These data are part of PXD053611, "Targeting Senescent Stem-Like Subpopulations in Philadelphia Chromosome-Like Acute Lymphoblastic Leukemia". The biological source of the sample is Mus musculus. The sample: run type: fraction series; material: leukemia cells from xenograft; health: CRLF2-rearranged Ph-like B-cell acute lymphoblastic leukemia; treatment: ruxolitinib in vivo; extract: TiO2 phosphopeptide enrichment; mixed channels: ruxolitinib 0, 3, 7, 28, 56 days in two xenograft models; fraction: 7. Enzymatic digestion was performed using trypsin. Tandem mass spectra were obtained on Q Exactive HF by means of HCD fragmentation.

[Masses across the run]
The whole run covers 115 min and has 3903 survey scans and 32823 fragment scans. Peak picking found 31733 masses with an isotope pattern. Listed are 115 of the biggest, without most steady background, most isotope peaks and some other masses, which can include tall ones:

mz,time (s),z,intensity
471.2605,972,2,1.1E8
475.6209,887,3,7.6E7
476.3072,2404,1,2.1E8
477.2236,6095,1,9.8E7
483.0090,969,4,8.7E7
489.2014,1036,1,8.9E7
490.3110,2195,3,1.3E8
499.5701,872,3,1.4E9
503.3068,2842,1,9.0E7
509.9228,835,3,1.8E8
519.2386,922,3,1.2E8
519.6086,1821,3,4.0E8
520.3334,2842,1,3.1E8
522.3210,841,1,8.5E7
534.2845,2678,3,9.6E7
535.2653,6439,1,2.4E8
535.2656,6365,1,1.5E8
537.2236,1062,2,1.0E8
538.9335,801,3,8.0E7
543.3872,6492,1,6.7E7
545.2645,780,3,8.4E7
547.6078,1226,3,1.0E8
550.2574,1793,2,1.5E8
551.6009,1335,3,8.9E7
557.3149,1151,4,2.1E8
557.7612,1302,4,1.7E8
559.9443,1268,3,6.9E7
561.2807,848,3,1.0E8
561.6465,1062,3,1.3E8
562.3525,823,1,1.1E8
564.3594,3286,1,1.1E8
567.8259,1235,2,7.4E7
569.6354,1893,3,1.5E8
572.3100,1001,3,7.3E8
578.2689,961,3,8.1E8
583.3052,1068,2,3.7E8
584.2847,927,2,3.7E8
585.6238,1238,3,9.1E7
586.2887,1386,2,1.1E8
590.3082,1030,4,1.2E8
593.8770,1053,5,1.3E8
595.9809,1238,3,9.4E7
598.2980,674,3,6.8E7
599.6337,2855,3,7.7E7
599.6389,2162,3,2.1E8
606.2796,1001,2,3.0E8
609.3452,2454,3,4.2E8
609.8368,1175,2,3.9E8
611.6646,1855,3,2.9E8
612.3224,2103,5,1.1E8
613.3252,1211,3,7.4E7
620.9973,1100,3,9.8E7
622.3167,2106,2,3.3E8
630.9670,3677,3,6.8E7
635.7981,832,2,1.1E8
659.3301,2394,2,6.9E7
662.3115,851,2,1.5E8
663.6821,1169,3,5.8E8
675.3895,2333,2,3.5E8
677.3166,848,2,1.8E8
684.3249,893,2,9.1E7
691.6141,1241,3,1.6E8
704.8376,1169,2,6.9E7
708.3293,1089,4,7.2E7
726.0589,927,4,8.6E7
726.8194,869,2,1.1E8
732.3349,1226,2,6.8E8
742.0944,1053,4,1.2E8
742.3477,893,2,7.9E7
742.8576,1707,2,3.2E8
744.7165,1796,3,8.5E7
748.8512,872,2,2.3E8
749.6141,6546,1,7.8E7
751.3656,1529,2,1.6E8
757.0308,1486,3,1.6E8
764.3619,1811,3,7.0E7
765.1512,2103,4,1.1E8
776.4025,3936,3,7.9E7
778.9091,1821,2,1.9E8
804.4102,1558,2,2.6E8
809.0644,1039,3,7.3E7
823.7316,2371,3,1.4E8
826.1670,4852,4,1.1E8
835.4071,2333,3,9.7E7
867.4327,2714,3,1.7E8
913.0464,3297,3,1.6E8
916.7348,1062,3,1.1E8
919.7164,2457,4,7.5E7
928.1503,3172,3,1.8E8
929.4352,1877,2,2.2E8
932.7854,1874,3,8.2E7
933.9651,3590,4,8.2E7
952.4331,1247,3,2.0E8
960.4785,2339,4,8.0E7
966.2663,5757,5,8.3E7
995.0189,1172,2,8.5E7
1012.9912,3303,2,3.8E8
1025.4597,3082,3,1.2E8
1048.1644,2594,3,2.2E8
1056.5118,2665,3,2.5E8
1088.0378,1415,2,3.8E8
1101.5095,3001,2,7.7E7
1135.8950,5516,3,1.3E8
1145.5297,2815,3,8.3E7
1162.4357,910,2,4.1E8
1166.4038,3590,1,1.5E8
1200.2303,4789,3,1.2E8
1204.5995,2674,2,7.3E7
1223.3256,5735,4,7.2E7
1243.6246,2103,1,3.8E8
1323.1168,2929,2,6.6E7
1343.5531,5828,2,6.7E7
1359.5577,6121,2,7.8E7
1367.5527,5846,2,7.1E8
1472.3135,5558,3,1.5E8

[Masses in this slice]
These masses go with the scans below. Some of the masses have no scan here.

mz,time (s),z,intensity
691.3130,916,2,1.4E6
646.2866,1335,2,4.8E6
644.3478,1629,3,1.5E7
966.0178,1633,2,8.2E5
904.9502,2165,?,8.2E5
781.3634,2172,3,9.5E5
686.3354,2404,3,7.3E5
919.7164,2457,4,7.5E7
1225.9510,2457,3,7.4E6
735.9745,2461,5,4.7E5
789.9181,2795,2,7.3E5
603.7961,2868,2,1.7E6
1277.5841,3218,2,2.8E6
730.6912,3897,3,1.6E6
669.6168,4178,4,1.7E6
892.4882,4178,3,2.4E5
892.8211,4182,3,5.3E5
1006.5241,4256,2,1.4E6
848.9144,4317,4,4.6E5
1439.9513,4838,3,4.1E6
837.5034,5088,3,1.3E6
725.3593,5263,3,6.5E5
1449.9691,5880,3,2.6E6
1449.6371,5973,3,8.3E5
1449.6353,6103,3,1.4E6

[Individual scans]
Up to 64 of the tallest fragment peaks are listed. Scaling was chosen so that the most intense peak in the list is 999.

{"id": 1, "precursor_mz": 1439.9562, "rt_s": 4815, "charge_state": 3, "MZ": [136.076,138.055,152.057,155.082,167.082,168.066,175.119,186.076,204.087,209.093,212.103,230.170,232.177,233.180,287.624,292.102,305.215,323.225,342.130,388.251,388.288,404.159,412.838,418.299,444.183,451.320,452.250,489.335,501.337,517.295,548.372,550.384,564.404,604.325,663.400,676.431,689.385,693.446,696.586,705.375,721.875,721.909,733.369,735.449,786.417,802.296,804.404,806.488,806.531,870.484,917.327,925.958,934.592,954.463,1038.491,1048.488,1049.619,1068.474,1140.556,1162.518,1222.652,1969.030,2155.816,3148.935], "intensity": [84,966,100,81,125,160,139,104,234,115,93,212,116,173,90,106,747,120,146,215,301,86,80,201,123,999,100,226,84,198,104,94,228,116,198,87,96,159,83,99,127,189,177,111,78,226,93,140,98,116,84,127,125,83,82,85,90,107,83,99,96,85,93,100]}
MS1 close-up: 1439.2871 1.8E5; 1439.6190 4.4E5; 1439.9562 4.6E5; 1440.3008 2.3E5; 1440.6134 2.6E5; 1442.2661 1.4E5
Fragment assignments: y1 at 451.320, y2 at 564.404, y3 at 693.446, y4 at 806.531, y5 at 934.592, y6 at 1049.619, y9^2+ at 689.385, y13^2+ at 925.958, b1 at 452.250, b2-CH4SO at 517.295, internal-DRGD at 444.183, cleaved tag at 305.215
Interpretation: [TMTpro]-M[Oxidation]ES[Phospho]EAGADDSAEEGDLLDDDDNEDRGDDQLELK[TMTpro] isolated at M+2 (80%); or [TMTpro]-M[Oxidation]ESEAGADDS[Phospho]AEEGDLLDDDDNEDRGDDQLELK[TMTpro] isolated at M+2 (10%)

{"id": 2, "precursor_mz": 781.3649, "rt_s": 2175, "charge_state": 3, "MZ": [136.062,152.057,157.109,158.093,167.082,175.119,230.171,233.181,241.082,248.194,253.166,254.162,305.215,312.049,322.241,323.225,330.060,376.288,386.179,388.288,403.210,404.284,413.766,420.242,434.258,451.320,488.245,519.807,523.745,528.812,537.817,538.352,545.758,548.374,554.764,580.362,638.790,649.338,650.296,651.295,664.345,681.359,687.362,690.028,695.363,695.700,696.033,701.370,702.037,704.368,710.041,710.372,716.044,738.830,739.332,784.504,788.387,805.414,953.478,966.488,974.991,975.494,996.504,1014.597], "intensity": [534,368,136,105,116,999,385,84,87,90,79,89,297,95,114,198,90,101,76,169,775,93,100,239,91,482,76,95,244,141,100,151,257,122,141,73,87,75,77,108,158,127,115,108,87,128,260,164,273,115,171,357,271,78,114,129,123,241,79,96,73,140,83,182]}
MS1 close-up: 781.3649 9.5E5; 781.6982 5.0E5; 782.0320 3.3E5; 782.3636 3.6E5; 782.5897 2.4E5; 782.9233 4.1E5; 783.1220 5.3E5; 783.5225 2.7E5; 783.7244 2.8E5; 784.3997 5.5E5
Fragment assignments: y1 at 175.119, b1 at 420.242, b5 at 805.414, b5^2+ at 403.210, y1-H2O at 157.109, y1-NH3 at 158.093, y7-H3PO4^2+ at 413.766, y9-H3PO4^2+ at 528.812, b5-NH3 at 788.387, b7-H3PO4 at 975.494, b7-H3PO4^2+ at 488.245, b8-H3PO4^2+ at 545.758, internal-RGGD at 386.179, cleaved tag at 305.215
Interpretation: [TMTpro]-DRGGDTS[Phospho]DTESS[Phospho]IIIRR (35%); or [TMTpro]-DRGGDTS[Phospho]DTES[Phospho]SIIIRR (25%); or [TMTpro]-DRGGDT[Phospho]SDTESS[Phospho]IIIRR (15%); or [TMTpro]-DRGGDT[Phospho]SDTES[Phospho]SIIIRR (10%); or another sequence or form (15%)

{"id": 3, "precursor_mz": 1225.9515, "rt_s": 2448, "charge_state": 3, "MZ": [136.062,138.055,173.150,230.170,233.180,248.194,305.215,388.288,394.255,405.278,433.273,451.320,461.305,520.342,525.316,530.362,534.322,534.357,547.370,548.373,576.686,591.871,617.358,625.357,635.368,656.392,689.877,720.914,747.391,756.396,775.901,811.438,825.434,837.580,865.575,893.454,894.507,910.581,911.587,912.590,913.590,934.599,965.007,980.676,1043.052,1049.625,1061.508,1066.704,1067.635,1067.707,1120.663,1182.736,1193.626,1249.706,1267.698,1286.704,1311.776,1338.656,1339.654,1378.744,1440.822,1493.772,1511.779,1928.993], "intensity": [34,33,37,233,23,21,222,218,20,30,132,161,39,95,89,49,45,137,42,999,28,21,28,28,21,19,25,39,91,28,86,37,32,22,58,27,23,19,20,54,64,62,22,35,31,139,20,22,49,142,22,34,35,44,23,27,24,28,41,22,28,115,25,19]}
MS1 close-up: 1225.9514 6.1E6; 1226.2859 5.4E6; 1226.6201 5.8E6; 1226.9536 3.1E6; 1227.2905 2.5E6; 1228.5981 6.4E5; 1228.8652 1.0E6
Fragment assignments: y1 at 451.320, y2 at 548.373, y3 at 980.676, y4 at 1067.707, y4^2+ at 534.357, y5 at 1182.736, y5^2+ at 591.871, y6 at 1311.776, y6^2+ at 656.392, y7 at 1440.822, y7^2+ at 720.914, y12 at 1928.993, y12^2+ at 965.007, y14^2+ at 1043.052, b1 at 433.273, b2 at 865.575, y2-H2O at 530.362, b3-H3PO4 at 934.599, b4-H3PO4 at 1049.625, b4-H3PO4^2+ at 525.316, b5-H3PO4 at 1120.663, b6-H3PO4 at 1249.706, b6-H3PO4^2+ at 625.357, b7-H3PO4 at 1378.744, b7-H3PO4^2+ at 689.877, b8-H3PO4 at 1493.772, b8-H3PO4^2+ at 747.391, b9-H3PO4^2+ at 775.901, b10-H3PO4^2+ at 825.434, a1 at 405.278, a2 at 837.580, internal-SK[TMTpro] at 520.342, internal-DSK[TMTpro]-H2O at 617.358, internal-DSK[TMTpro] at 635.368, cleaved tag at 305.215
Interpretation: [TMTpro]-QK[TMTpro]S[Phospho]DAEEDGVTGSQDEEDSK[TMTpro]PK[TMTpro] (99%)

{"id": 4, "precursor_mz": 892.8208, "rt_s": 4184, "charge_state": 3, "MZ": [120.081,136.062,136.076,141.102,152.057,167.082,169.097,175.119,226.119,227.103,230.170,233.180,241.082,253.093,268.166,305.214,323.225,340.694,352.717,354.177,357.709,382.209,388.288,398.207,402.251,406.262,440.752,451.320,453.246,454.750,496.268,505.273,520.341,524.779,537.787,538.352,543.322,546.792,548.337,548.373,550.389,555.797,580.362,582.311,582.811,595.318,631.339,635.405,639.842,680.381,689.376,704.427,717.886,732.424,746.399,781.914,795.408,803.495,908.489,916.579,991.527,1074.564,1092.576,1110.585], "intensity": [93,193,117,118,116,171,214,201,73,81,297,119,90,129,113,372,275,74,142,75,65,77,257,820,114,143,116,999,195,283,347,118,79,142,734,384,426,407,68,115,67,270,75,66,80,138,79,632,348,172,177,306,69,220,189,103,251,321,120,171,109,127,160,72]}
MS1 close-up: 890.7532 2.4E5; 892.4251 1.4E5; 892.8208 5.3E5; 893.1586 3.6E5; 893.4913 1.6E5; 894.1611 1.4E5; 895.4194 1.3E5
Fragment assignments: y1 at 451.320, y2 at 538.352, y3 at 635.405, b1 at 406.262, b2 at 543.322, b3 at 680.381, b3^2+ at 340.694, b4 at 795.408, b4^2+ at 398.207, b5 at 908.489, b5^2+ at 454.750, b6^2+ at 505.273, b7 at 1110.585, b7^2+ at 555.797, b9^2+ at 639.842, b10^2+ at 689.376, b11^2+ at 717.886, b12^2+ at 746.399, b13^2+ at 781.914, y2-H2O at 520.341, y4-H3PO4 at 704.427, y4-H3PO4^2+ at 352.717, y5-H3PO4 at 803.495, y5-H3PO4^2+ at 402.251, y6-H3PO4 at 916.579, b6-H2O at 991.527, b6-H2O^2+ at 496.268, b7-H2O at 1092.576, b7-H2O^2+ at 546.792, b8-H2O^2+ at 595.318, internal-PA-CO at 141.102, internal-PA at 169.097, internal-HD at 253.093, internal-PAV at 268.166, internal-PAVGG at 382.209, internal-PAVGGA at 453.246, cleaved tag at 305.214
Interpretation: [TMTpro]-THHDLTTPAVGGAVLVS[Phospho]PSK[TMTpro] isolated at M+1 (99%)

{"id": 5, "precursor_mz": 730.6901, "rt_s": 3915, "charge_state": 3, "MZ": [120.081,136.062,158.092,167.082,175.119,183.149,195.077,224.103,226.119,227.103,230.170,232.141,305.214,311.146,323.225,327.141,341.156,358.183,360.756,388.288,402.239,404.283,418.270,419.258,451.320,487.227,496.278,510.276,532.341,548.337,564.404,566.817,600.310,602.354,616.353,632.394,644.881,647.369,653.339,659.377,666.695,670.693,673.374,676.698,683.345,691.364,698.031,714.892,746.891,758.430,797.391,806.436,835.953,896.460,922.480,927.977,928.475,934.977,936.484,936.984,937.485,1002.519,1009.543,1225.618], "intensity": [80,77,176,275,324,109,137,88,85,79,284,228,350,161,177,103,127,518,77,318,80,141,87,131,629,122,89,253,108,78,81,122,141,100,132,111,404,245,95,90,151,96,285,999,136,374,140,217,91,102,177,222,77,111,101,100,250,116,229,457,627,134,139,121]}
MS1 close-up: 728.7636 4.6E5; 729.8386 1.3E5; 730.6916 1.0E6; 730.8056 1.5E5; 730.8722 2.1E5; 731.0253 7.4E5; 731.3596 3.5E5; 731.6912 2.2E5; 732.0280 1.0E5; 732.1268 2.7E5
Fragment assignments: y1 at 175.119, y2 at 232.141, b1 at 419.258, b2 at 532.341, b3 at 647.369, b4^2+ at 402.239, b6^2+ at 510.276, b7^2+ at 566.817, b8^2+ at 616.353, b9^2+ at 673.374, b10^2+ at 746.891, b13^2+ at 896.460, y1-NH3 at 158.092, y4-H3PO4 at 358.183, y5-H3PO4 at 487.227, y6-H3PO4 at 600.310, b6-NH3 at 1002.519, parent-H3PO4^3+ at 698.031, cleaved tag at 305.214
Interpretation: [TMTpro]-NIDRSEIVNM[Oxidation]LEGS[Phospho]GR (99%)

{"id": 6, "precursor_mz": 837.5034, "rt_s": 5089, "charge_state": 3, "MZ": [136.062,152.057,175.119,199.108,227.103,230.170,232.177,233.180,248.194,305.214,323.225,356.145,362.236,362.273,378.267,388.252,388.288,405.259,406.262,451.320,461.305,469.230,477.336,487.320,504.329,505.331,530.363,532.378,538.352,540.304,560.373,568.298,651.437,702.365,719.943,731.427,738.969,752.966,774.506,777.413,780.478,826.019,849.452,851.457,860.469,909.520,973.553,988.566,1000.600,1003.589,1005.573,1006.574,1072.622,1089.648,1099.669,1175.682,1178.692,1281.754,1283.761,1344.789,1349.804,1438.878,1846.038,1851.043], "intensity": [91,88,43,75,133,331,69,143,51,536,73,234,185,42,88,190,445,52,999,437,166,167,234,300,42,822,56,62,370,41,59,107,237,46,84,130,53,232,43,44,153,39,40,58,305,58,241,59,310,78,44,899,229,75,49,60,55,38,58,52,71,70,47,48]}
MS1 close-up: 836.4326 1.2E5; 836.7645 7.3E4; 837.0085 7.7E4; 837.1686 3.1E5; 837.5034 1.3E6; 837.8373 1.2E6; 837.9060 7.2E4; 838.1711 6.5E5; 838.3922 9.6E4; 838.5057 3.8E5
Fragment assignments: y1 at 451.320, y2 at 538.352, y3 at 651.437, y4 at 780.478, y5 at 909.520, y6 at 1006.574, y7 at 1438.878, y7^2+ at 719.943, y9^2+ at 826.019, y12^2+ at 1003.589, b1 at 406.262, b2 at 505.331, b4 at 731.427, b5 at 860.469, b6 at 973.553, b7 at 1072.622, b8^2+ at 752.966, y6-H2O at 988.566, b2-H2O at 487.320, a1 at 378.267, a2 at 477.336, internal-PE-CO at 199.108, internal-PE at 227.103, internal-PEE at 356.145, internal-PEEL at 469.230, internal-K[TMTpro]P at 530.363, internal-VK[TMTpro] at 532.378, internal-PEELV at 568.298, internal-ELVK[TMTpro] at 774.506, internal-PEELVK[TMTpro] at 1000.600, cleaved tag at 305.214
Interpretation: [TMTpro]-TVPEELVK[TMTpro]PEELSK[TMTpro] (99%)

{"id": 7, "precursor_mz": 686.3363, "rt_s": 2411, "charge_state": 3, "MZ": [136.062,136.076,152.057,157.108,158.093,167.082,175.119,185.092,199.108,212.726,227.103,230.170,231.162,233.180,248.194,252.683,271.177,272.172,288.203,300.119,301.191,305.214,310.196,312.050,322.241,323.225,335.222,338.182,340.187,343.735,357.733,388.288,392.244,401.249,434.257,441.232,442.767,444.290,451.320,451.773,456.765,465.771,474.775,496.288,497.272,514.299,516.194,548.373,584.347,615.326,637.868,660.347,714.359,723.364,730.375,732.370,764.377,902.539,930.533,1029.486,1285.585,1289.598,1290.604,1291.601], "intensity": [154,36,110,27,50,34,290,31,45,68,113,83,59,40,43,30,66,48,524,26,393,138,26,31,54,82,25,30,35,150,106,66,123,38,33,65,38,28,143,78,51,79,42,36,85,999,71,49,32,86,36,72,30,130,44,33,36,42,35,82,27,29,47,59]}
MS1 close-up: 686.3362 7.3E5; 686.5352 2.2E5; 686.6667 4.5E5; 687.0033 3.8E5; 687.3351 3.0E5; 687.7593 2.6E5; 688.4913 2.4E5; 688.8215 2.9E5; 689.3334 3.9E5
Fragment assignments: y1 at 175.119, y2 at 288.203, y4 at 514.299, y6 at 730.375, y9 at 1029.486, b1^2+ at 231.162, y1-H2O at 157.108, y1-NH3 at 158.093, y2-NH3 at 271.177, y4-H2O at 496.288, y4-NH3 at 497.272, b3-H3PO4^2+ at 301.191, b4-H3PO4^2+ at 357.733, b5-H3PO4^2+ at 401.249, b5-H2O^2+ at 441.232, b6-H3PO4 at 930.533, b6-H3PO4^2+ at 465.771, b9-H3PO4^2+ at 615.326, b11-H3PO4^2+ at 723.364, internal-PS-H2O at 167.082, internal-PS at 185.092, internal-EP-CO at 199.108, internal-EP at 227.103, internal-PSD at 300.119, internal-PEL at 340.187, internal-PSDTD at 516.194, cleaved tag at 305.214
Interpretation: [TMTpro]-RAS[Phospho]ISEPSDTDPELR (95%)

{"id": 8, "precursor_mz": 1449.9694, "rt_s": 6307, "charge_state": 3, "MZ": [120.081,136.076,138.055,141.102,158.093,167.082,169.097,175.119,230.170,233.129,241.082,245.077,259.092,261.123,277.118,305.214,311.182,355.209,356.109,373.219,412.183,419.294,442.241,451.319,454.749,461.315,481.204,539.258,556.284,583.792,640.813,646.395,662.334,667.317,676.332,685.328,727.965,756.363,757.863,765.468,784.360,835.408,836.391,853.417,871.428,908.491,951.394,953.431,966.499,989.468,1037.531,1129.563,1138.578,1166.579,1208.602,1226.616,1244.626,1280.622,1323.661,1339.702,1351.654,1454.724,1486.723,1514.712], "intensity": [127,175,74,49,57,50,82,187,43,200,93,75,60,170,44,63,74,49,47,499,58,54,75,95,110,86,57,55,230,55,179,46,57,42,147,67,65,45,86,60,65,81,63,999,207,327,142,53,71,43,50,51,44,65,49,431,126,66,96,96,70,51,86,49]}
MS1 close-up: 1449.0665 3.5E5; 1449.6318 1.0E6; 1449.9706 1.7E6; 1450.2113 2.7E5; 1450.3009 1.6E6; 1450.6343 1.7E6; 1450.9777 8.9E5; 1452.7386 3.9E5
Fragment assignments: y1 at 175.119, y3 at 373.219, y8 at 951.394, b1 at 461.315, b3 at 646.395, b5 at 908.491, b5^2+ at 454.749, b6 at 1037.531, b7 at 1166.579, b7^2+ at 583.792, b8 at 1280.622, b8^2+ at 640.813, b9 at 1351.654, b9^2+ at 676.332, b10 at 1514.712, b10^2+ at 757.863, b13^2+ at 953.431, y1-NH3 at 158.093, y3-H2O at 355.209, y4-H3PO4 at 442.241, y5-H3PO4 at 556.284, y6-H3PO4 at 685.328, y7-H3PO4 at 756.363, y8-H3PO4 at 853.417, y9-H3PO4 at 966.499, y10-H3PO4 at 1129.563, y11-H3PO4 at 1226.616, y12-H3PO4 at 1339.702, y13-H3PO4 at 1454.724, a7 at 1138.578, a9 at 1323.661, a10 at 1486.723, internal-PA-CO at 141.102, internal-PA at 169.097, internal-PY-CO at 233.129, internal-EE-H2O at 241.082, internal-DE at 245.077, internal-EE at 259.092, internal-PY at 261.123, internal-FE at 277.118, internal-PAEN at 412.183, Imm-F at 120.081, Imm-Y at 136.076, cleaved tag at 305.214
Interpretation: [TMTpro]-RANFDEENAYFEDEEEDSSNVDLPYIPAENS[Phospho]PTR isolated at M+1 (98%)

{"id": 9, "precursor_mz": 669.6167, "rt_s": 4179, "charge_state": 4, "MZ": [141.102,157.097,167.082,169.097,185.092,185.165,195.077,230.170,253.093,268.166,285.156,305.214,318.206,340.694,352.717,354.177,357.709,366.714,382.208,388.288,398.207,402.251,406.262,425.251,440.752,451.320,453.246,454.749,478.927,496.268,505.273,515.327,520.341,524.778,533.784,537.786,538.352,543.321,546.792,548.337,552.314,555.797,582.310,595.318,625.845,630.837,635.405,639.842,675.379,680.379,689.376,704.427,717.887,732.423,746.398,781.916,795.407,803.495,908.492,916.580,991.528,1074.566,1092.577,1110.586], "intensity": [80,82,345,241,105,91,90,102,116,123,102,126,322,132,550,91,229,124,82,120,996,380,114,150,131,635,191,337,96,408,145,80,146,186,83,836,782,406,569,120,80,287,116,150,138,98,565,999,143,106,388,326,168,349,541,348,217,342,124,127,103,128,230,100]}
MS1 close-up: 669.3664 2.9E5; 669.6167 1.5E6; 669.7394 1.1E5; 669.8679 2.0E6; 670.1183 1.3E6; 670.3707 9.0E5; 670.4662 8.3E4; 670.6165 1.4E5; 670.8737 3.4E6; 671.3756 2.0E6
Fragment assignments: y1 at 451.320, y2 at 538.352, y3 at 635.405, y3^2+ at 318.206, b1 at 406.262, b2 at 543.321, b3 at 680.379, b3^2+ at 340.694, b4 at 795.407, b4^2+ at 398.207, b5 at 908.492, b5^2+ at 454.749, b6^2+ at 505.273, b7 at 1110.586, b7^2+ at 555.797, b9^2+ at 639.842, b10^2+ at 689.376, b11^2+ at 717.887, b11^3+ at 478.927, b12^2+ at 746.398, b13^2+ at 781.916, y2-H2O at 520.341, y4-H3PO4 at 704.427, y4-H3PO4^2+ at 352.717, y5-H3PO4 at 803.495, y5-H3PO4^2+ at 402.251, y6-H3PO4 at 916.580, b6-H2O at 991.528, b6-H2O^2+ at 496.268, b7-H2O at 1092.577, b7-H2O^2+ at 546.792, b8-H2O^2+ at 595.318, b9-H2O^2+ at 630.837, a2 at 515.327, internal-PA-CO at 141.102, internal-VG at 157.097, internal-PS-H2O at 167.082, internal-PA at 169.097, internal-PS at 185.092, internal-HD at 253.093, internal-PAV at 268.166, internal-AVGG at 285.156, internal-PAVGG at 382.208, internal-PAVGGA at 453.246, cleaved tag at 305.214
Interpretation: [TMTpro]-THHDLTTPAVGGAVLVS[Phospho]PSK[TMTpro] (99%)

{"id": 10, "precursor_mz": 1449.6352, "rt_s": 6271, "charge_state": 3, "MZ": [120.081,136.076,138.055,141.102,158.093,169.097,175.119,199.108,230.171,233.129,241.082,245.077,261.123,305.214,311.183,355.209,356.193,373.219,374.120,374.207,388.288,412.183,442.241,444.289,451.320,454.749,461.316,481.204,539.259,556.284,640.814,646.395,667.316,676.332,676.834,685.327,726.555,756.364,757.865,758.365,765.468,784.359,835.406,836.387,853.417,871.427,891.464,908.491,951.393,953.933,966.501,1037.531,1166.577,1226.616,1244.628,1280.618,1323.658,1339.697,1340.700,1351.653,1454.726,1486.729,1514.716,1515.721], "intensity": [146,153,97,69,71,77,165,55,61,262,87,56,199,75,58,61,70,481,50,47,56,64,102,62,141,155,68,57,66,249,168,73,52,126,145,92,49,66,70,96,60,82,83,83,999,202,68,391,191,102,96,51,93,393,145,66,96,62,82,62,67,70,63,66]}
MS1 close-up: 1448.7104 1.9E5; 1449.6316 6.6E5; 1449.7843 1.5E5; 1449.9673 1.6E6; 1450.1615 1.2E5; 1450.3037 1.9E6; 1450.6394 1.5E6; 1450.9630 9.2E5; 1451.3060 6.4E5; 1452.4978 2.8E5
Fragment assignments: y1 at 175.119, y3 at 373.219, y8 at 951.393, b1 at 461.316, b3 at 646.395, b5 at 908.491, b5^2+ at 454.749, b6 at 1037.531, b7 at 1166.577, b8 at 1280.618, b8^2+ at 640.814, b9 at 1351.653, b9^2+ at 676.332, b10 at 1514.716, b10^2+ at 757.865, y1-NH3 at 158.093, y3-H2O at 355.209, y3-NH3 at 356.193, y4-H3PO4 at 442.241, y5-H3PO4 at 556.284, y6-H3PO4 at 685.327, y7-H3PO4 at 756.364, y8-H3PO4 at 853.417, y9-H3PO4 at 966.501, y11-H3PO4 at 1226.616, y12-H3PO4 at 1339.697, y13-H3PO4 at 1454.726, b5-NH3 at 891.464, a9 at 1323.658, a10 at 1486.729, internal-PA-CO at 141.102, internal-PA at 169.097, internal-PT at 199.108, internal-PY-CO at 233.129, internal-DE at 245.077, internal-PY at 261.123, internal-DEE at 374.120, internal-LPY at 374.207, internal-PAEN at 412.183, Imm-F at 120.081, Imm-Y at 136.076, cleaved tag at 305.214, b9^2+ 13C at 676.834, b10^2+ 13C at 758.365, y12-H3PO4 13C at 1340.700, b10 13C at 1515.721
Interpretation: [TMTpro]-RANFDEENAYFEDEEEDSSNVDLPYIPAENS[Phospho]PTR (99%)

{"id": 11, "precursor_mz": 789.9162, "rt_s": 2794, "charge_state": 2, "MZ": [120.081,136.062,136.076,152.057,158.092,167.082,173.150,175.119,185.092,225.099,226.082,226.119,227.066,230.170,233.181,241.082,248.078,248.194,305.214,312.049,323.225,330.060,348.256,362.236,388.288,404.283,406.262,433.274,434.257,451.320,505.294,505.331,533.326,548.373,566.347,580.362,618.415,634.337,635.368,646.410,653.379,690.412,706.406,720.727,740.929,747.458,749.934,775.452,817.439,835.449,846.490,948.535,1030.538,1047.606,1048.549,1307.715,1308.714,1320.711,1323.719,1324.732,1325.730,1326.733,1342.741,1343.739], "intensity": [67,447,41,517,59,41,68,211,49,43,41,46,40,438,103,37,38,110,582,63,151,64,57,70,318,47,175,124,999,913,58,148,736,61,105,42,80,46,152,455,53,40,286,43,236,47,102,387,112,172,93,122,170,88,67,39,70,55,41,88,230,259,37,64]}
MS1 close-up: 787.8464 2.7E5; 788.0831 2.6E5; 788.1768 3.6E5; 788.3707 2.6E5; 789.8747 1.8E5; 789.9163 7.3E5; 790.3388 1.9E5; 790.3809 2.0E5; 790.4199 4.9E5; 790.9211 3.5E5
Fragment assignments: y1 at 451.320, y2 at 566.347, b1 at 434.257, b2 at 533.326, b3 at 646.410, b4 at 775.452, b5 at 846.490, y3-H3PO4 at 635.368, y4-H3PO4 at 706.406, y5-H3PO4 at 835.449, y6-H3PO4 at 948.535, y7-H3PO4 at 1047.606, b7-H3PO4 at 1030.538, a1 at 406.262, a2 at 505.331, a3 at 618.415, a4 at 747.458, parent-H3PO4^2+ at 740.929, cleaved tag at 305.214
Interpretation: [TMTpro]-EVIEAS[Phospho]DK[TMTpro] (99%)

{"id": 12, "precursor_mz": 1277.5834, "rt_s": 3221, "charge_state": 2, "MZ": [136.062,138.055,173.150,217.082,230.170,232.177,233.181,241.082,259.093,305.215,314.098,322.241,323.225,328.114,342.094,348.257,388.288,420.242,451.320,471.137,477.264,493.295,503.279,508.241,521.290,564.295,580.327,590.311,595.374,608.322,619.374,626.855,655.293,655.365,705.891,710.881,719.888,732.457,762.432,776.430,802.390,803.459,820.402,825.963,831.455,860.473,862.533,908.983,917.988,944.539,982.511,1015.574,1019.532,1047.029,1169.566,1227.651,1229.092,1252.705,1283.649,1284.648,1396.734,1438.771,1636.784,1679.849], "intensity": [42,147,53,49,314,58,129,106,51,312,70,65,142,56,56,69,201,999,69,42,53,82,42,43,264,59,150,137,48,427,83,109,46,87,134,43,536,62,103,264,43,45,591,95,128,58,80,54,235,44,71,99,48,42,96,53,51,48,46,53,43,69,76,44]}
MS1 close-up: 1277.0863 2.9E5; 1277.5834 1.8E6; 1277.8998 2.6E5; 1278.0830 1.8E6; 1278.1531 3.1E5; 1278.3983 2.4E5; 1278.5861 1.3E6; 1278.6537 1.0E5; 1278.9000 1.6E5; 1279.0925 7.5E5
Fragment assignments: b1 at 420.242, b2 at 521.290, b3 at 608.322, b5 at 820.402, b6 at 1252.705, b8 at 1438.771, b8^2+ at 719.888, b9^2+ at 776.430, b10^2+ at 825.963, y2-H2O at 217.082, y12-H3PO4 at 1636.784, b2-H2O at 503.279, b3-H2O at 590.311, b5-H2O at 802.390, b8-H2O^2+ at 710.881, b11-H3PO4^2+ at 860.473, b12-H3PO4^2+ at 917.988, b13-H3PO4^2+ at 982.511, b14-H3PO4^2+ at 1047.029, a2 at 493.295, a3 at 580.327, internal-EE-H2O at 241.082, internal-EE at 259.093, internal-K[TMTpro]GE at 619.374, internal-K[TMTpro]GEL at 732.457, internal-PDK[TMTpro]GE at 831.455, internal-PDK[TMTpro]GEL at 944.539, cleaved tag at 305.215
Interpretation: [TMTpro]-DTSPDK[TMTpro]GELVS[Phospho]DEEEDT (99%)

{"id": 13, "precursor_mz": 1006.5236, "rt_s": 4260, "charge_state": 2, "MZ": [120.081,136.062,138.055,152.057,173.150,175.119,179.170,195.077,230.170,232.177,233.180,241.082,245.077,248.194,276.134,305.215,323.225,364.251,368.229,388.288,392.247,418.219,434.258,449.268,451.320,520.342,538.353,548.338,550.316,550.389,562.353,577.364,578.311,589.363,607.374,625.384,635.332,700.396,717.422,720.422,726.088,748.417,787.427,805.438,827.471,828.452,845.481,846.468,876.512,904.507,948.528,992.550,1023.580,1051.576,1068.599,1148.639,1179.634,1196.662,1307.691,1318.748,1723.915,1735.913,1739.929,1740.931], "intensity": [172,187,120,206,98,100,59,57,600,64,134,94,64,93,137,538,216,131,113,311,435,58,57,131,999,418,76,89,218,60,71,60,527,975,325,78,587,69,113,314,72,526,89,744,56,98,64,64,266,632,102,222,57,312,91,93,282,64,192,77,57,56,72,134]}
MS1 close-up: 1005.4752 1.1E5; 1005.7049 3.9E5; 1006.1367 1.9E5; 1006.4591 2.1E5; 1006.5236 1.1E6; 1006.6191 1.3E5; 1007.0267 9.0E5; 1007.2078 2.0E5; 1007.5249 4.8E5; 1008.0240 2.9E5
Fragment assignments: y1 at 451.320, b1 at 392.247, b2 at 449.268, b3 at 578.311, b4 at 635.332, b5 at 748.417, b6 at 805.438, b7 at 904.507, b8 at 1051.576, b9 at 1179.634, b10 at 1307.691, y2-H3PO4 at 520.342, y3-H3PO4 at 607.374, b6-H2O at 787.427, a1 at 364.251, a3 at 550.316, a5 at 720.422, a7 at 876.512, a8 at 1023.580, internal-FQ at 276.134, Imm-F at 120.081, cleaved tag at 305.215
Interpretation: [TMTpro]-SGEGLGVFQQSS[Phospho]K[TMTpro] (55%); or [TMTpro]-SGEGLGVFQQS[Phospho]SK[TMTpro] (40%)

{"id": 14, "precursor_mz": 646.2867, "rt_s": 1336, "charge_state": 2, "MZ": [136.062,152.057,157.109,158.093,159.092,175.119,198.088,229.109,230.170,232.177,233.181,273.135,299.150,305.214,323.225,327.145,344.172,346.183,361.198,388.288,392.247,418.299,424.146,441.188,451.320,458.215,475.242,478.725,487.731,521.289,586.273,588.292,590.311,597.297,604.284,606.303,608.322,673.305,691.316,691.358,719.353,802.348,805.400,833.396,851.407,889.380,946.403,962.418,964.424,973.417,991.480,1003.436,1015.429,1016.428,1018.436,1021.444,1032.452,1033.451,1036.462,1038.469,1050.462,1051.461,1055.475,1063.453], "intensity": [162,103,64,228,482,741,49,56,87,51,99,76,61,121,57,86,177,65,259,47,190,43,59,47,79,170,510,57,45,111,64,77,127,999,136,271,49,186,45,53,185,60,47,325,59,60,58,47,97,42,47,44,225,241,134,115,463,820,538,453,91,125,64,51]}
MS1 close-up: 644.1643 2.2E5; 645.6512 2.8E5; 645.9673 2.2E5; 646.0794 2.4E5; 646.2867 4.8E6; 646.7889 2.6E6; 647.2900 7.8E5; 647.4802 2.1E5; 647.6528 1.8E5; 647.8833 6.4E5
Fragment assignments: y1 at 175.119, y2 at 361.198, y3 at 475.242, y4 at 604.284, b1 at 392.247, b2 at 521.289, y1-H2O at 157.109, y1-NH3 at 158.093, y2-NH3 at 344.172, y3-NH3 at 458.215, y4-H2O at 586.273, y5-H3PO4 at 673.305, y6-H3PO4 at 802.348, b3-H3PO4 at 590.311, b4-H3PO4 at 719.353, b5-H3PO4 at 833.396, parent-H3PO4^2+ at 597.297, Imm-W at 159.092, cleaved tag at 305.214
Interpretation: [TMTpro]-SES[Phospho]ENWR (95%)

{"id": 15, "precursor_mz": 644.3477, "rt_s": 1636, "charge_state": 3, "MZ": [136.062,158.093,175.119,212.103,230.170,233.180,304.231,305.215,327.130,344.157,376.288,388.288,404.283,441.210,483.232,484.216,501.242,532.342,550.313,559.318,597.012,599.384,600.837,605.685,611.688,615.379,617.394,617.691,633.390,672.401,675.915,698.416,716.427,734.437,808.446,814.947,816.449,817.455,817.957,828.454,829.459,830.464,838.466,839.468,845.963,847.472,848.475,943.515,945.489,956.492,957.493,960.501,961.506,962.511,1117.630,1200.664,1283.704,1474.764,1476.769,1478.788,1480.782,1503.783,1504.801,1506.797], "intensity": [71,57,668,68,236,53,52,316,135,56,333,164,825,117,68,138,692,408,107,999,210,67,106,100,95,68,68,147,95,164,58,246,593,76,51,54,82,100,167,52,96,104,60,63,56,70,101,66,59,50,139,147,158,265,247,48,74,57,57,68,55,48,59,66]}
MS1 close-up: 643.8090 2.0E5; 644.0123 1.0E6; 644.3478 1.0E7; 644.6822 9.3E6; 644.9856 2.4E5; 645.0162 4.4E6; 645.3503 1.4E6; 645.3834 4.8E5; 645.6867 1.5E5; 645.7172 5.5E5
Fragment assignments: y1 at 175.119, y5 at 501.242, y8 at 1117.630, y8^2+ at 559.318, b1 at 404.283, b2 at 532.342, b3 at 633.390, y1-NH3 at 158.093, y5-H2O at 483.232, y5-NH3 at 484.216, y8-H2O^2+ at 550.313, y9-H3PO4 at 1200.664, y9-H3PO4^2+ at 600.837, b3-H2O at 615.379, b4-H3PO4 at 716.427, a1 at 376.288, parent-H3PO4^3+ at 611.688, internal-PGG at 212.103, internal-PGGD at 327.130, internal-PSK[TMTpro]-H2O at 599.384, internal-PSK[TMTpro] at 617.394, cleaved tag at 305.215
Interpretation: [TMTpro]-VQTT[Phospho]PSK[TMTpro]PGGDR (98%)

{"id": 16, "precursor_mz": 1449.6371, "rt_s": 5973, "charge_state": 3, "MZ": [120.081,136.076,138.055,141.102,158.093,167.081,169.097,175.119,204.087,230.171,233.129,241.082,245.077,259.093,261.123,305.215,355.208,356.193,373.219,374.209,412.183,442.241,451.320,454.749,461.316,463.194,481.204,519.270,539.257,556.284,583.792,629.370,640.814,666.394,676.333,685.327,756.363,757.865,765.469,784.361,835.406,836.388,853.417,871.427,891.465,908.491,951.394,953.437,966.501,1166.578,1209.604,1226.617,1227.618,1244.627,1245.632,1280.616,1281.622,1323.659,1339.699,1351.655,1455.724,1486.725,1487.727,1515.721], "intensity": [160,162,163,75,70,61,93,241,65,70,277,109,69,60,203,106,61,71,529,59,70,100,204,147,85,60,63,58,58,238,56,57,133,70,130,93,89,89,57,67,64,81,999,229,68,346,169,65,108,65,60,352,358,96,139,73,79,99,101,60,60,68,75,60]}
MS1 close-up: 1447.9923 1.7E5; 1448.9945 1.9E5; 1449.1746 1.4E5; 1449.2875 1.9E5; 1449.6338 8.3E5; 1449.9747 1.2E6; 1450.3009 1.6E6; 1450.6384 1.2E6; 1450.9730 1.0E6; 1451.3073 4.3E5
The same precursor as scan 10, but 5 min earlier. Shared peaks include that scan's b8, b8^2+, b9, b9^2+, b10^2+, y1, y3 and y8.
Fragment assignments: y1 at 175.119, y3 at 373.219, y8 at 951.394, b1 at 461.316, b5 at 908.491, b5^2+ at 454.749, b6^2+ at 519.270, b7 at 1166.578, b7^2+ at 583.792, b8 at 1280.616, b8^2+ at 640.814, b9 at 1351.655, b9^2+ at 676.333, b10^2+ at 757.865, b13^2+ at 953.437, y1-NH3 at 158.093, y3-H2O at 355.208, y3-NH3 at 356.193, y4-H3PO4 at 442.241, y5-H3PO4 at 556.284, y6-H3PO4 at 685.327, y7-H3PO4 at 756.363, y8-H3PO4 at 853.417, y9-H3PO4 at 966.501, y11-H3PO4 at 1226.617, y12-H3PO4 at 1339.699, b3-NH3 at 629.370, b5-NH3 at 891.465, a9 at 1323.659, internal-PA-CO at 141.102, internal-PA at 169.097, internal-PY-CO at 233.129, internal-EE-H2O at 241.082, internal-DE at 245.077, internal-EE at 259.093, internal-PY at 261.123, internal-LPY at 374.209, internal-PAEN at 412.183, Imm-F at 120.081, Imm-Y at 136.076, cleaved tag at 305.215, y11-H3PO4 13C at 1227.618, b8 13C at 1281.622
Interpretation: [TMTpro]-RANFDEENAYFEDEEEDSSNVDLPYIPAENS[Phospho]PTR (99%)

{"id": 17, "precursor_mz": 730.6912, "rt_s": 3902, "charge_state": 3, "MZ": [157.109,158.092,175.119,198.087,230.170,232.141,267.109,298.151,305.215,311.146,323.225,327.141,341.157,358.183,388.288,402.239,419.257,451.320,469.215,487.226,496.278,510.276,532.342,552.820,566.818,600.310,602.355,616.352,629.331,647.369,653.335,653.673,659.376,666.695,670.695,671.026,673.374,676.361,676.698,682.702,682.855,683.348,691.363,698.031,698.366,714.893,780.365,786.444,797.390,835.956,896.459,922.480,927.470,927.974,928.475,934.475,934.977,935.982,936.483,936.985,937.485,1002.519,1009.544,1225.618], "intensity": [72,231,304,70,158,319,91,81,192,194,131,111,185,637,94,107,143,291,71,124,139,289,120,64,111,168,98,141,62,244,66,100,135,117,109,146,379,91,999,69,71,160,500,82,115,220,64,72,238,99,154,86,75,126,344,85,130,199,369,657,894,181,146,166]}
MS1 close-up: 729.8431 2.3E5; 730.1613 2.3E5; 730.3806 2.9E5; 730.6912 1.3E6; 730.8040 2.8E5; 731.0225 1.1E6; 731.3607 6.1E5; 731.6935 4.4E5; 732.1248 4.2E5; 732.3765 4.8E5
The same precursor as scan 5 and at about the same time. The peaks in common include that scan's b4^2+, b6^2+, b7^2+, b8^2+, b9^2+, b13^2+, y1 and y2.
Fragment assignments: y1 at 175.119, y2 at 232.141, b1 at 419.257, b2 at 532.342, b3 at 647.369, b4^2+ at 402.239, b6^2+ at 510.276, b7^2+ at 566.818, b8^2+ at 616.352, b9^2+ at 673.374, b13^2+ at 896.459, y1-H2O at 157.109, y1-NH3 at 158.092, y4-H3PO4 at 358.183, y5-H3PO4 at 487.226, y6-H3PO4 at 600.310, b4-NH3 at 786.444, b6-NH3 at 1002.519, parent-H3PO4^3+ at 698.031, cleaved tag at 305.215, parent-H3PO4^3+ 13C at 698.366
Interpretation: [TMTpro]-NIDRSEIVNM[Oxidation]LEGS[Phospho]GR (99%)

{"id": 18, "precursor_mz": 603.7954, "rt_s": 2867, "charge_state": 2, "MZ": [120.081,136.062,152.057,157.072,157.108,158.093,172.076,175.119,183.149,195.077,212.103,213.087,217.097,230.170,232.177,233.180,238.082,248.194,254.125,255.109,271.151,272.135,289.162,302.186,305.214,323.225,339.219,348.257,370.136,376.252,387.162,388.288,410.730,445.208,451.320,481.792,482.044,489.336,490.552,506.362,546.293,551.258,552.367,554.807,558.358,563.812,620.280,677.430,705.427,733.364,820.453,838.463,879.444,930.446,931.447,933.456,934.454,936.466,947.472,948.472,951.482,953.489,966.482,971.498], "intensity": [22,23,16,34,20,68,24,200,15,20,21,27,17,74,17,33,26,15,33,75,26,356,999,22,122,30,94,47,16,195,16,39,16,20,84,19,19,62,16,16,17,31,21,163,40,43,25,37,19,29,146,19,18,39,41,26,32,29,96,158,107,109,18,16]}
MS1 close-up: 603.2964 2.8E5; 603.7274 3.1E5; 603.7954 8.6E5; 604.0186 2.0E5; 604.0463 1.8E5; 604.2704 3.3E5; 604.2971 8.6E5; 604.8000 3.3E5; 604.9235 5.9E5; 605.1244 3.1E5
Fragment assignments: y1 at 175.119, y2 at 289.162, y4 at 551.258, b1 at 376.252, b2 at 489.336, y1-H2O at 157.108, y1-NH3 at 158.093, y2-H2O at 271.151, y2-NH3 at 272.135, y3-NH3 at 387.162, y5-H3PO4 at 620.280, y6-H3PO4 at 733.364, b3-H3PO4 at 558.358, b4-H3PO4 at 705.427, b5-H3PO4 at 820.453, a1 at 348.257, parent-H3PO4^2+ at 554.807, Imm-F at 120.081, cleaved tag at 305.214
Interpretation: [TMTpro]-ALS[Phospho]FDNR (99%)

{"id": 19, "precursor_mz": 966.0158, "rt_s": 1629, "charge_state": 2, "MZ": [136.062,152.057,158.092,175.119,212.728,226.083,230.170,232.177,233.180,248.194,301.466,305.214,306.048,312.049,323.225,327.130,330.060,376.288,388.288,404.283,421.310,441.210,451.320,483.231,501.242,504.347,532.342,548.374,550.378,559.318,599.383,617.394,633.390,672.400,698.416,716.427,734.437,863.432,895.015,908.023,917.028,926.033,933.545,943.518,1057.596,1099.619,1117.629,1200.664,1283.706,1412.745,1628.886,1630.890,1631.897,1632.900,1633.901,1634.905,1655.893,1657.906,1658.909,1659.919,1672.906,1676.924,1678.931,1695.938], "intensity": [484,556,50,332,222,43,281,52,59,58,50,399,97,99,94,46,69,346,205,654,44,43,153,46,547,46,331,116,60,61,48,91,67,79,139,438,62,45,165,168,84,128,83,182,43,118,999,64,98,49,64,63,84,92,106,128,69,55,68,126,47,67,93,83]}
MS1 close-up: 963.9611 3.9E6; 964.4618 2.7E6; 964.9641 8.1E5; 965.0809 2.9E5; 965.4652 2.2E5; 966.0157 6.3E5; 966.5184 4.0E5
Same neutral mass as scan 15, in a different charge state and at about the same time. The peaks in common include that scan's b1, b2, b3, y1, y5, y8 and y8^2+.
Fragment assignments: y1 at 175.119, y5 at 501.242, y6 at 933.545, y8 at 1117.629, y8^2+ at 559.318, b1 at 404.283, b2 at 532.342, b3 at 633.390, y1-NH3 at 158.092, y5-H2O at 483.231, y8-H2O at 1099.619, y9-H3PO4 at 1200.664, b4-H3PO4 at 716.427, a1 at 376.288, a2 at 504.347, parent-H3PO4^2+ at 917.028, internal-PGGD at 327.130, internal-PSK[TMTpro]-H2O at 599.383, internal-PSK[TMTpro] at 617.394, cleaved tag at 305.214
Interpretation: [TMTpro]-VQTT[Phospho]PSK[TMTpro]PGGDR (98%)

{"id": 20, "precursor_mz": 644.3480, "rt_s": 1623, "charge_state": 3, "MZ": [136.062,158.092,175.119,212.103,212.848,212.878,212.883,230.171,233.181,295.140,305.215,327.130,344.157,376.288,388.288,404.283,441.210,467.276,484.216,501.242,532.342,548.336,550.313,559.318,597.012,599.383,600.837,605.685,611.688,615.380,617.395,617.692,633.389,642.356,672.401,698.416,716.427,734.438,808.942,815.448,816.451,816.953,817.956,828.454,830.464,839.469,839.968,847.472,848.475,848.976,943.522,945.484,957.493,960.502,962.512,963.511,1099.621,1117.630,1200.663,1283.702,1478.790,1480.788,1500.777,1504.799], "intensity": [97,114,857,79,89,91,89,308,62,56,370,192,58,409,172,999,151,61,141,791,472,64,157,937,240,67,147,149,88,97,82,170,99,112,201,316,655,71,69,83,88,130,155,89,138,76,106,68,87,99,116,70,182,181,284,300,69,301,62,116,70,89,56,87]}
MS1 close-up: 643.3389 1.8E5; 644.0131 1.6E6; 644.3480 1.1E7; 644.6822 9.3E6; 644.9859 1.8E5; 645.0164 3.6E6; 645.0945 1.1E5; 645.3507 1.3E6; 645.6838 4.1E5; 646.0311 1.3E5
Same precursor as scan 15 and at about the same time. Recurring here: that scan's b1, b2, b3, y1, y5, y8 and y8^2+.
Fragment assignments: y1 at 175.119, y5 at 501.242, y6^2+ at 467.276, y8 at 1117.630, y8^2+ at 559.318, b1 at 404.283, b2 at 532.342, b3 at 633.389, y1-NH3 at 158.092, y5-NH3 at 484.216, y8-H2O at 1099.621, y8-H2O^2+ at 550.313, y9-H3PO4 at 1200.663, y9-H3PO4^2+ at 600.837, b3-H2O at 615.380, b4-H3PO4 at 716.427, a1 at 376.288, parent-H3PO4^3+ at 611.688, internal-PGG at 212.103, internal-PGGD at 327.130, internal-PSK[TMTpro]-H2O at 599.383, internal-PSK[TMTpro] at 617.395, cleaved tag at 305.215
Interpretation: [TMTpro]-VQTT[Phospho]PSK[TMTpro]PGGDR (90%); or [TMTpro]-VQTTPS[Phospho]K[TMTpro]PGGDR (5%)

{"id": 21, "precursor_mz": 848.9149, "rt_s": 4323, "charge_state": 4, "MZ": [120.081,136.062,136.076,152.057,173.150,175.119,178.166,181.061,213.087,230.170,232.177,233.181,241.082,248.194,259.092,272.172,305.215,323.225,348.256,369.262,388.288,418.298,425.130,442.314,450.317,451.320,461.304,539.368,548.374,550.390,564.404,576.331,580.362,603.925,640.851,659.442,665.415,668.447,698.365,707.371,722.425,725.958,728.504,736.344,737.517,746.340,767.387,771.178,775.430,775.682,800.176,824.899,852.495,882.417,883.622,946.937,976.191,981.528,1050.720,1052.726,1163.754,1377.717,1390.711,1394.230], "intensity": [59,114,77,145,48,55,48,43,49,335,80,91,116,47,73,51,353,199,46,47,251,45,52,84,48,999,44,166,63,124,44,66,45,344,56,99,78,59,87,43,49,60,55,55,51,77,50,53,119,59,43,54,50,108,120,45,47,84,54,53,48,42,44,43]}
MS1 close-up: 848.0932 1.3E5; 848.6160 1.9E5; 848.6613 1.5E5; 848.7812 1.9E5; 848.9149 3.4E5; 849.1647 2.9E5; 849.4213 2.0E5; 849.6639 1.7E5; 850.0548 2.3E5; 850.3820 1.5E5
Fragment assignments: y1 at 451.320, y2 at 883.622, y2^2+ at 442.314, y5^2+ at 603.925, y6^2+ at 668.447, y7^2+ at 725.958, b1 at 737.517, b1^2+ at 369.262, y6-H2O^2+ at 659.442, b5-H3PO4^2+ at 576.331, b6-H3PO4^2+ at 640.851, b7-H3PO4^2+ at 698.365, cleaved tag at 305.215
Interpretation: [TMTpro]-K[TMTpro]ESES[Phospho]EDS[Phospho]S[Phospho]DDEPLIK[TMTpro]K[TMTpro] (50%); or [TMTpro]-K[TMTpro]ES[Phospho]ESEDS[Phospho]S[Phospho]DDEPLIK[TMTpro]K[TMTpro] (45%)

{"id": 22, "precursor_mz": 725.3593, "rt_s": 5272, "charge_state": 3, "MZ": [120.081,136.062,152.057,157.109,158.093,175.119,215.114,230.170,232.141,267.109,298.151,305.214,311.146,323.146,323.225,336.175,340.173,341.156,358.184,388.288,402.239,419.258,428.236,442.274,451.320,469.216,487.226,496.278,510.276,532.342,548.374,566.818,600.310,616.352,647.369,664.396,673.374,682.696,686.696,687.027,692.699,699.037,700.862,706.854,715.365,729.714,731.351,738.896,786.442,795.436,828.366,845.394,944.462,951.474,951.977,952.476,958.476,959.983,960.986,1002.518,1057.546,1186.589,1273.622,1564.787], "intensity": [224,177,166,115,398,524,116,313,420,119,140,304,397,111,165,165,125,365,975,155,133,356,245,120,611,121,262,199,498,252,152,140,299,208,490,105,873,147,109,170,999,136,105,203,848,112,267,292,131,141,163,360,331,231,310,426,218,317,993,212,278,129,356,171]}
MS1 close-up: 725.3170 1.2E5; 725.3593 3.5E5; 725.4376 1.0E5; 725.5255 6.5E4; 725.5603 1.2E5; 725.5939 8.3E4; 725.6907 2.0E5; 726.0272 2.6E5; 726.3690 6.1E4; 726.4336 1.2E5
Relative to scan 5, this peptide measures about 15.99 Da lighter. Recurring here: scan 5's b3, b4^2+, b6^2+, b7^2+, b8^2+, b9^2+, y1 and y2. Shifted by that mass, divided by the ion's charge: scan 5's b10^2+ to 738.896.
Fragment assignments: y1 at 175.119, y2 at 232.141, b1 at 419.258, b2 at 532.342, b3 at 647.369, b4^2+ at 402.239, b6^2+ at 510.276, b7^2+ at 566.818, b8^2+ at 616.352, b9^2+ at 673.374, b10^2+ at 738.896, b11^2+ at 795.436, y1-H2O at 157.109, y1-NH3 at 158.093, y2-NH3 at 215.114, y4-H3PO4 at 358.184, y5-H3PO4 at 487.226, y6-H3PO4 at 600.310, y7-H3PO4 at 731.351, y8-H3PO4 at 845.394, y9-H3PO4 at 944.462, y10-H3PO4 at 1057.546, y11-H3PO4 at 1186.589, y12-H3PO4 at 1273.622, y13-H3PO4^2+ at 715.365, b4-NH3 at 786.442, b6-NH3 at 1002.518, parent-H3PO4^3+ at 692.699, cleaved tag at 305.214
Interpretation: [TMTpro]-NIDRSEIVNMLEGS[Phospho]GR (99%)

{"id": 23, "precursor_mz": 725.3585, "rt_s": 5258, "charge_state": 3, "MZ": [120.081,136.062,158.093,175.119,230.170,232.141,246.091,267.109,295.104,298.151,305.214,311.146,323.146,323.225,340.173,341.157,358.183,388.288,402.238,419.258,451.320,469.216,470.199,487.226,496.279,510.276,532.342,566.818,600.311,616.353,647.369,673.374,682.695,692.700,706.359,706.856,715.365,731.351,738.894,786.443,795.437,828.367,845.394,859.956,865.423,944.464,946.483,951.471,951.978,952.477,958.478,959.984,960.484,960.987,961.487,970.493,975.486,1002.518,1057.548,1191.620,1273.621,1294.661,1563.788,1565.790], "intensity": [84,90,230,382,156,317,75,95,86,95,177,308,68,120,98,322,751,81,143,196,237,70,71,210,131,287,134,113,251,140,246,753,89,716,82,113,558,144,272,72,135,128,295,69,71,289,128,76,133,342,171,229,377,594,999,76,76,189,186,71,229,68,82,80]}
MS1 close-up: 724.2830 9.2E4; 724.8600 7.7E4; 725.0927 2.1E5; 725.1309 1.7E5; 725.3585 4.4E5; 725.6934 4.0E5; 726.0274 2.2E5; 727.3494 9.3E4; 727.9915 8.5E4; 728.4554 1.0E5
Same precursor as scan 22 and at about the same time. Shared peaks include that scan's b6^2+, b7^2+, b8^2+, b9^2+, b10^2+, b11^2+, y1 and y2.
Fragment assignments: y1 at 175.119, y2 at 232.141, b1 at 419.258, b2 at 532.342, b3 at 647.369, b4^2+ at 402.238, b6^2+ at 510.276, b7^2+ at 566.818, b8^2+ at 616.353, b9^2+ at 673.374, b10^2+ at 738.894, b11^2+ at 795.437, b12^2+ at 859.956, y1-NH3 at 158.093, y4-H3PO4 at 358.183, y5-H3PO4 at 487.226, y6-H3PO4 at 600.311, y7-H3PO4 at 731.351, y8-H3PO4 at 845.394, y9-H3PO4 at 944.464, y10-H3PO4 at 1057.548, y12-H3PO4 at 1273.621, y13-H3PO4^2+ at 715.365, b4-NH3 at 786.443, b6-NH3 at 1002.518, parent-H3PO4^3+ at 692.700, internal-NM at 246.091, cleaved tag at 305.214
Interpretation: [TMTpro]-NIDRSEIVNMLEGS[Phospho]GR (99%)

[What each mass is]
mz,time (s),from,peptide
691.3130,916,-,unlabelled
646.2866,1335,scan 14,[TMTpro]-SES[Phospho]ENWR
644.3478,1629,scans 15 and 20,[TMTpro]-VQTT[Phospho]PSK[TMTpro]PGGDR
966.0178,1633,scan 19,[TMTpro]-VQTT[Phospho]PSK[TMTpro]PGGDR
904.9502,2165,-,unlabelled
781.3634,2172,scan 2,[TMTpro]-DRGGDTS[Phospho]DTESS[Phospho]IIIRR (site uncertain)
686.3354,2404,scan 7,[TMTpro]-RAS[Phospho]ISEPSDTDPELR
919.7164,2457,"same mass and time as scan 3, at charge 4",[TMTpro]-QK[TMTpro]S[Phospho]DAEEDGVTGSQDEEDSK[TMTpro]PK[TMTpro]
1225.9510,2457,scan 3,[TMTpro]-QK[TMTpro]S[Phospho]DAEEDGVTGSQDEEDSK[TMTpro]PK[TMTpro]
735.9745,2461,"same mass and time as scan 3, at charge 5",[TMTpro]-QK[TMTpro]S[Phospho]DAEEDGVTGSQDEEDSK[TMTpro]PK[TMTpro]
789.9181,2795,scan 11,[TMTpro]-EVIEAS[Phospho]DK[TMTpro]
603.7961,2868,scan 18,[TMTpro]-ALS[Phospho]FDNR
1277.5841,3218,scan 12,[TMTpro]-DTSPDK[TMTpro]GELVS[Phospho]DEEEDT
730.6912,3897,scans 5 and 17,[TMTpro]-NIDRSEIVNM[Oxidation]LEGS[Phospho]GR
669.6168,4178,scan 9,[TMTpro]-THHDLTTPAVGGAVLVS[Phospho]PSK[TMTpro]
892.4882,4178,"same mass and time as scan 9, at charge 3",[TMTpro]-THHDLTTPAVGGAVLVS[Phospho]PSK[TMTpro]
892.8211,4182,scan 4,[TMTpro]-THHDLTTPAVGGAVLVS[Phospho]PSK[TMTpro] isolated at M+1
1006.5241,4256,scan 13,[TMTpro]-SGEGLGVFQQSS[Phospho]K[TMTpro] (site uncertain)
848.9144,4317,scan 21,[TMTpro]-K[TMTpro]ESES[Phospho]EDS[Phospho]S[Phospho]DDEPLIK[TMTpro]K[TMTpro] (site uncertain)
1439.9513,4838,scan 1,[TMTpro]-M[Oxidation]ES[Phospho]EAGADDSAEEGDLLDDDDNEDRGDDQLELK[TMTpro] isolated at M+2 (site uncertain)
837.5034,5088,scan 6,[TMTpro]-TVPEELVK[TMTpro]PEELSK[TMTpro]
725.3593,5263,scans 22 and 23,[TMTpro]-NIDRSEIVNMLEGS[Phospho]GR
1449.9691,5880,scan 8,[TMTpro]-RANFDEENAYFEDEEEDSSNVDLPYIPAENS[Phospho]PTR isolated at M+1
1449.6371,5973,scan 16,[TMTpro]-RANFDEENAYFEDEEEDSSNVDLPYIPAENS[Phospho]PTR
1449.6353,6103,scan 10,[TMTpro]-RANFDEENAYFEDEEEDSSNVDLPYIPAENS[Phospho]PTR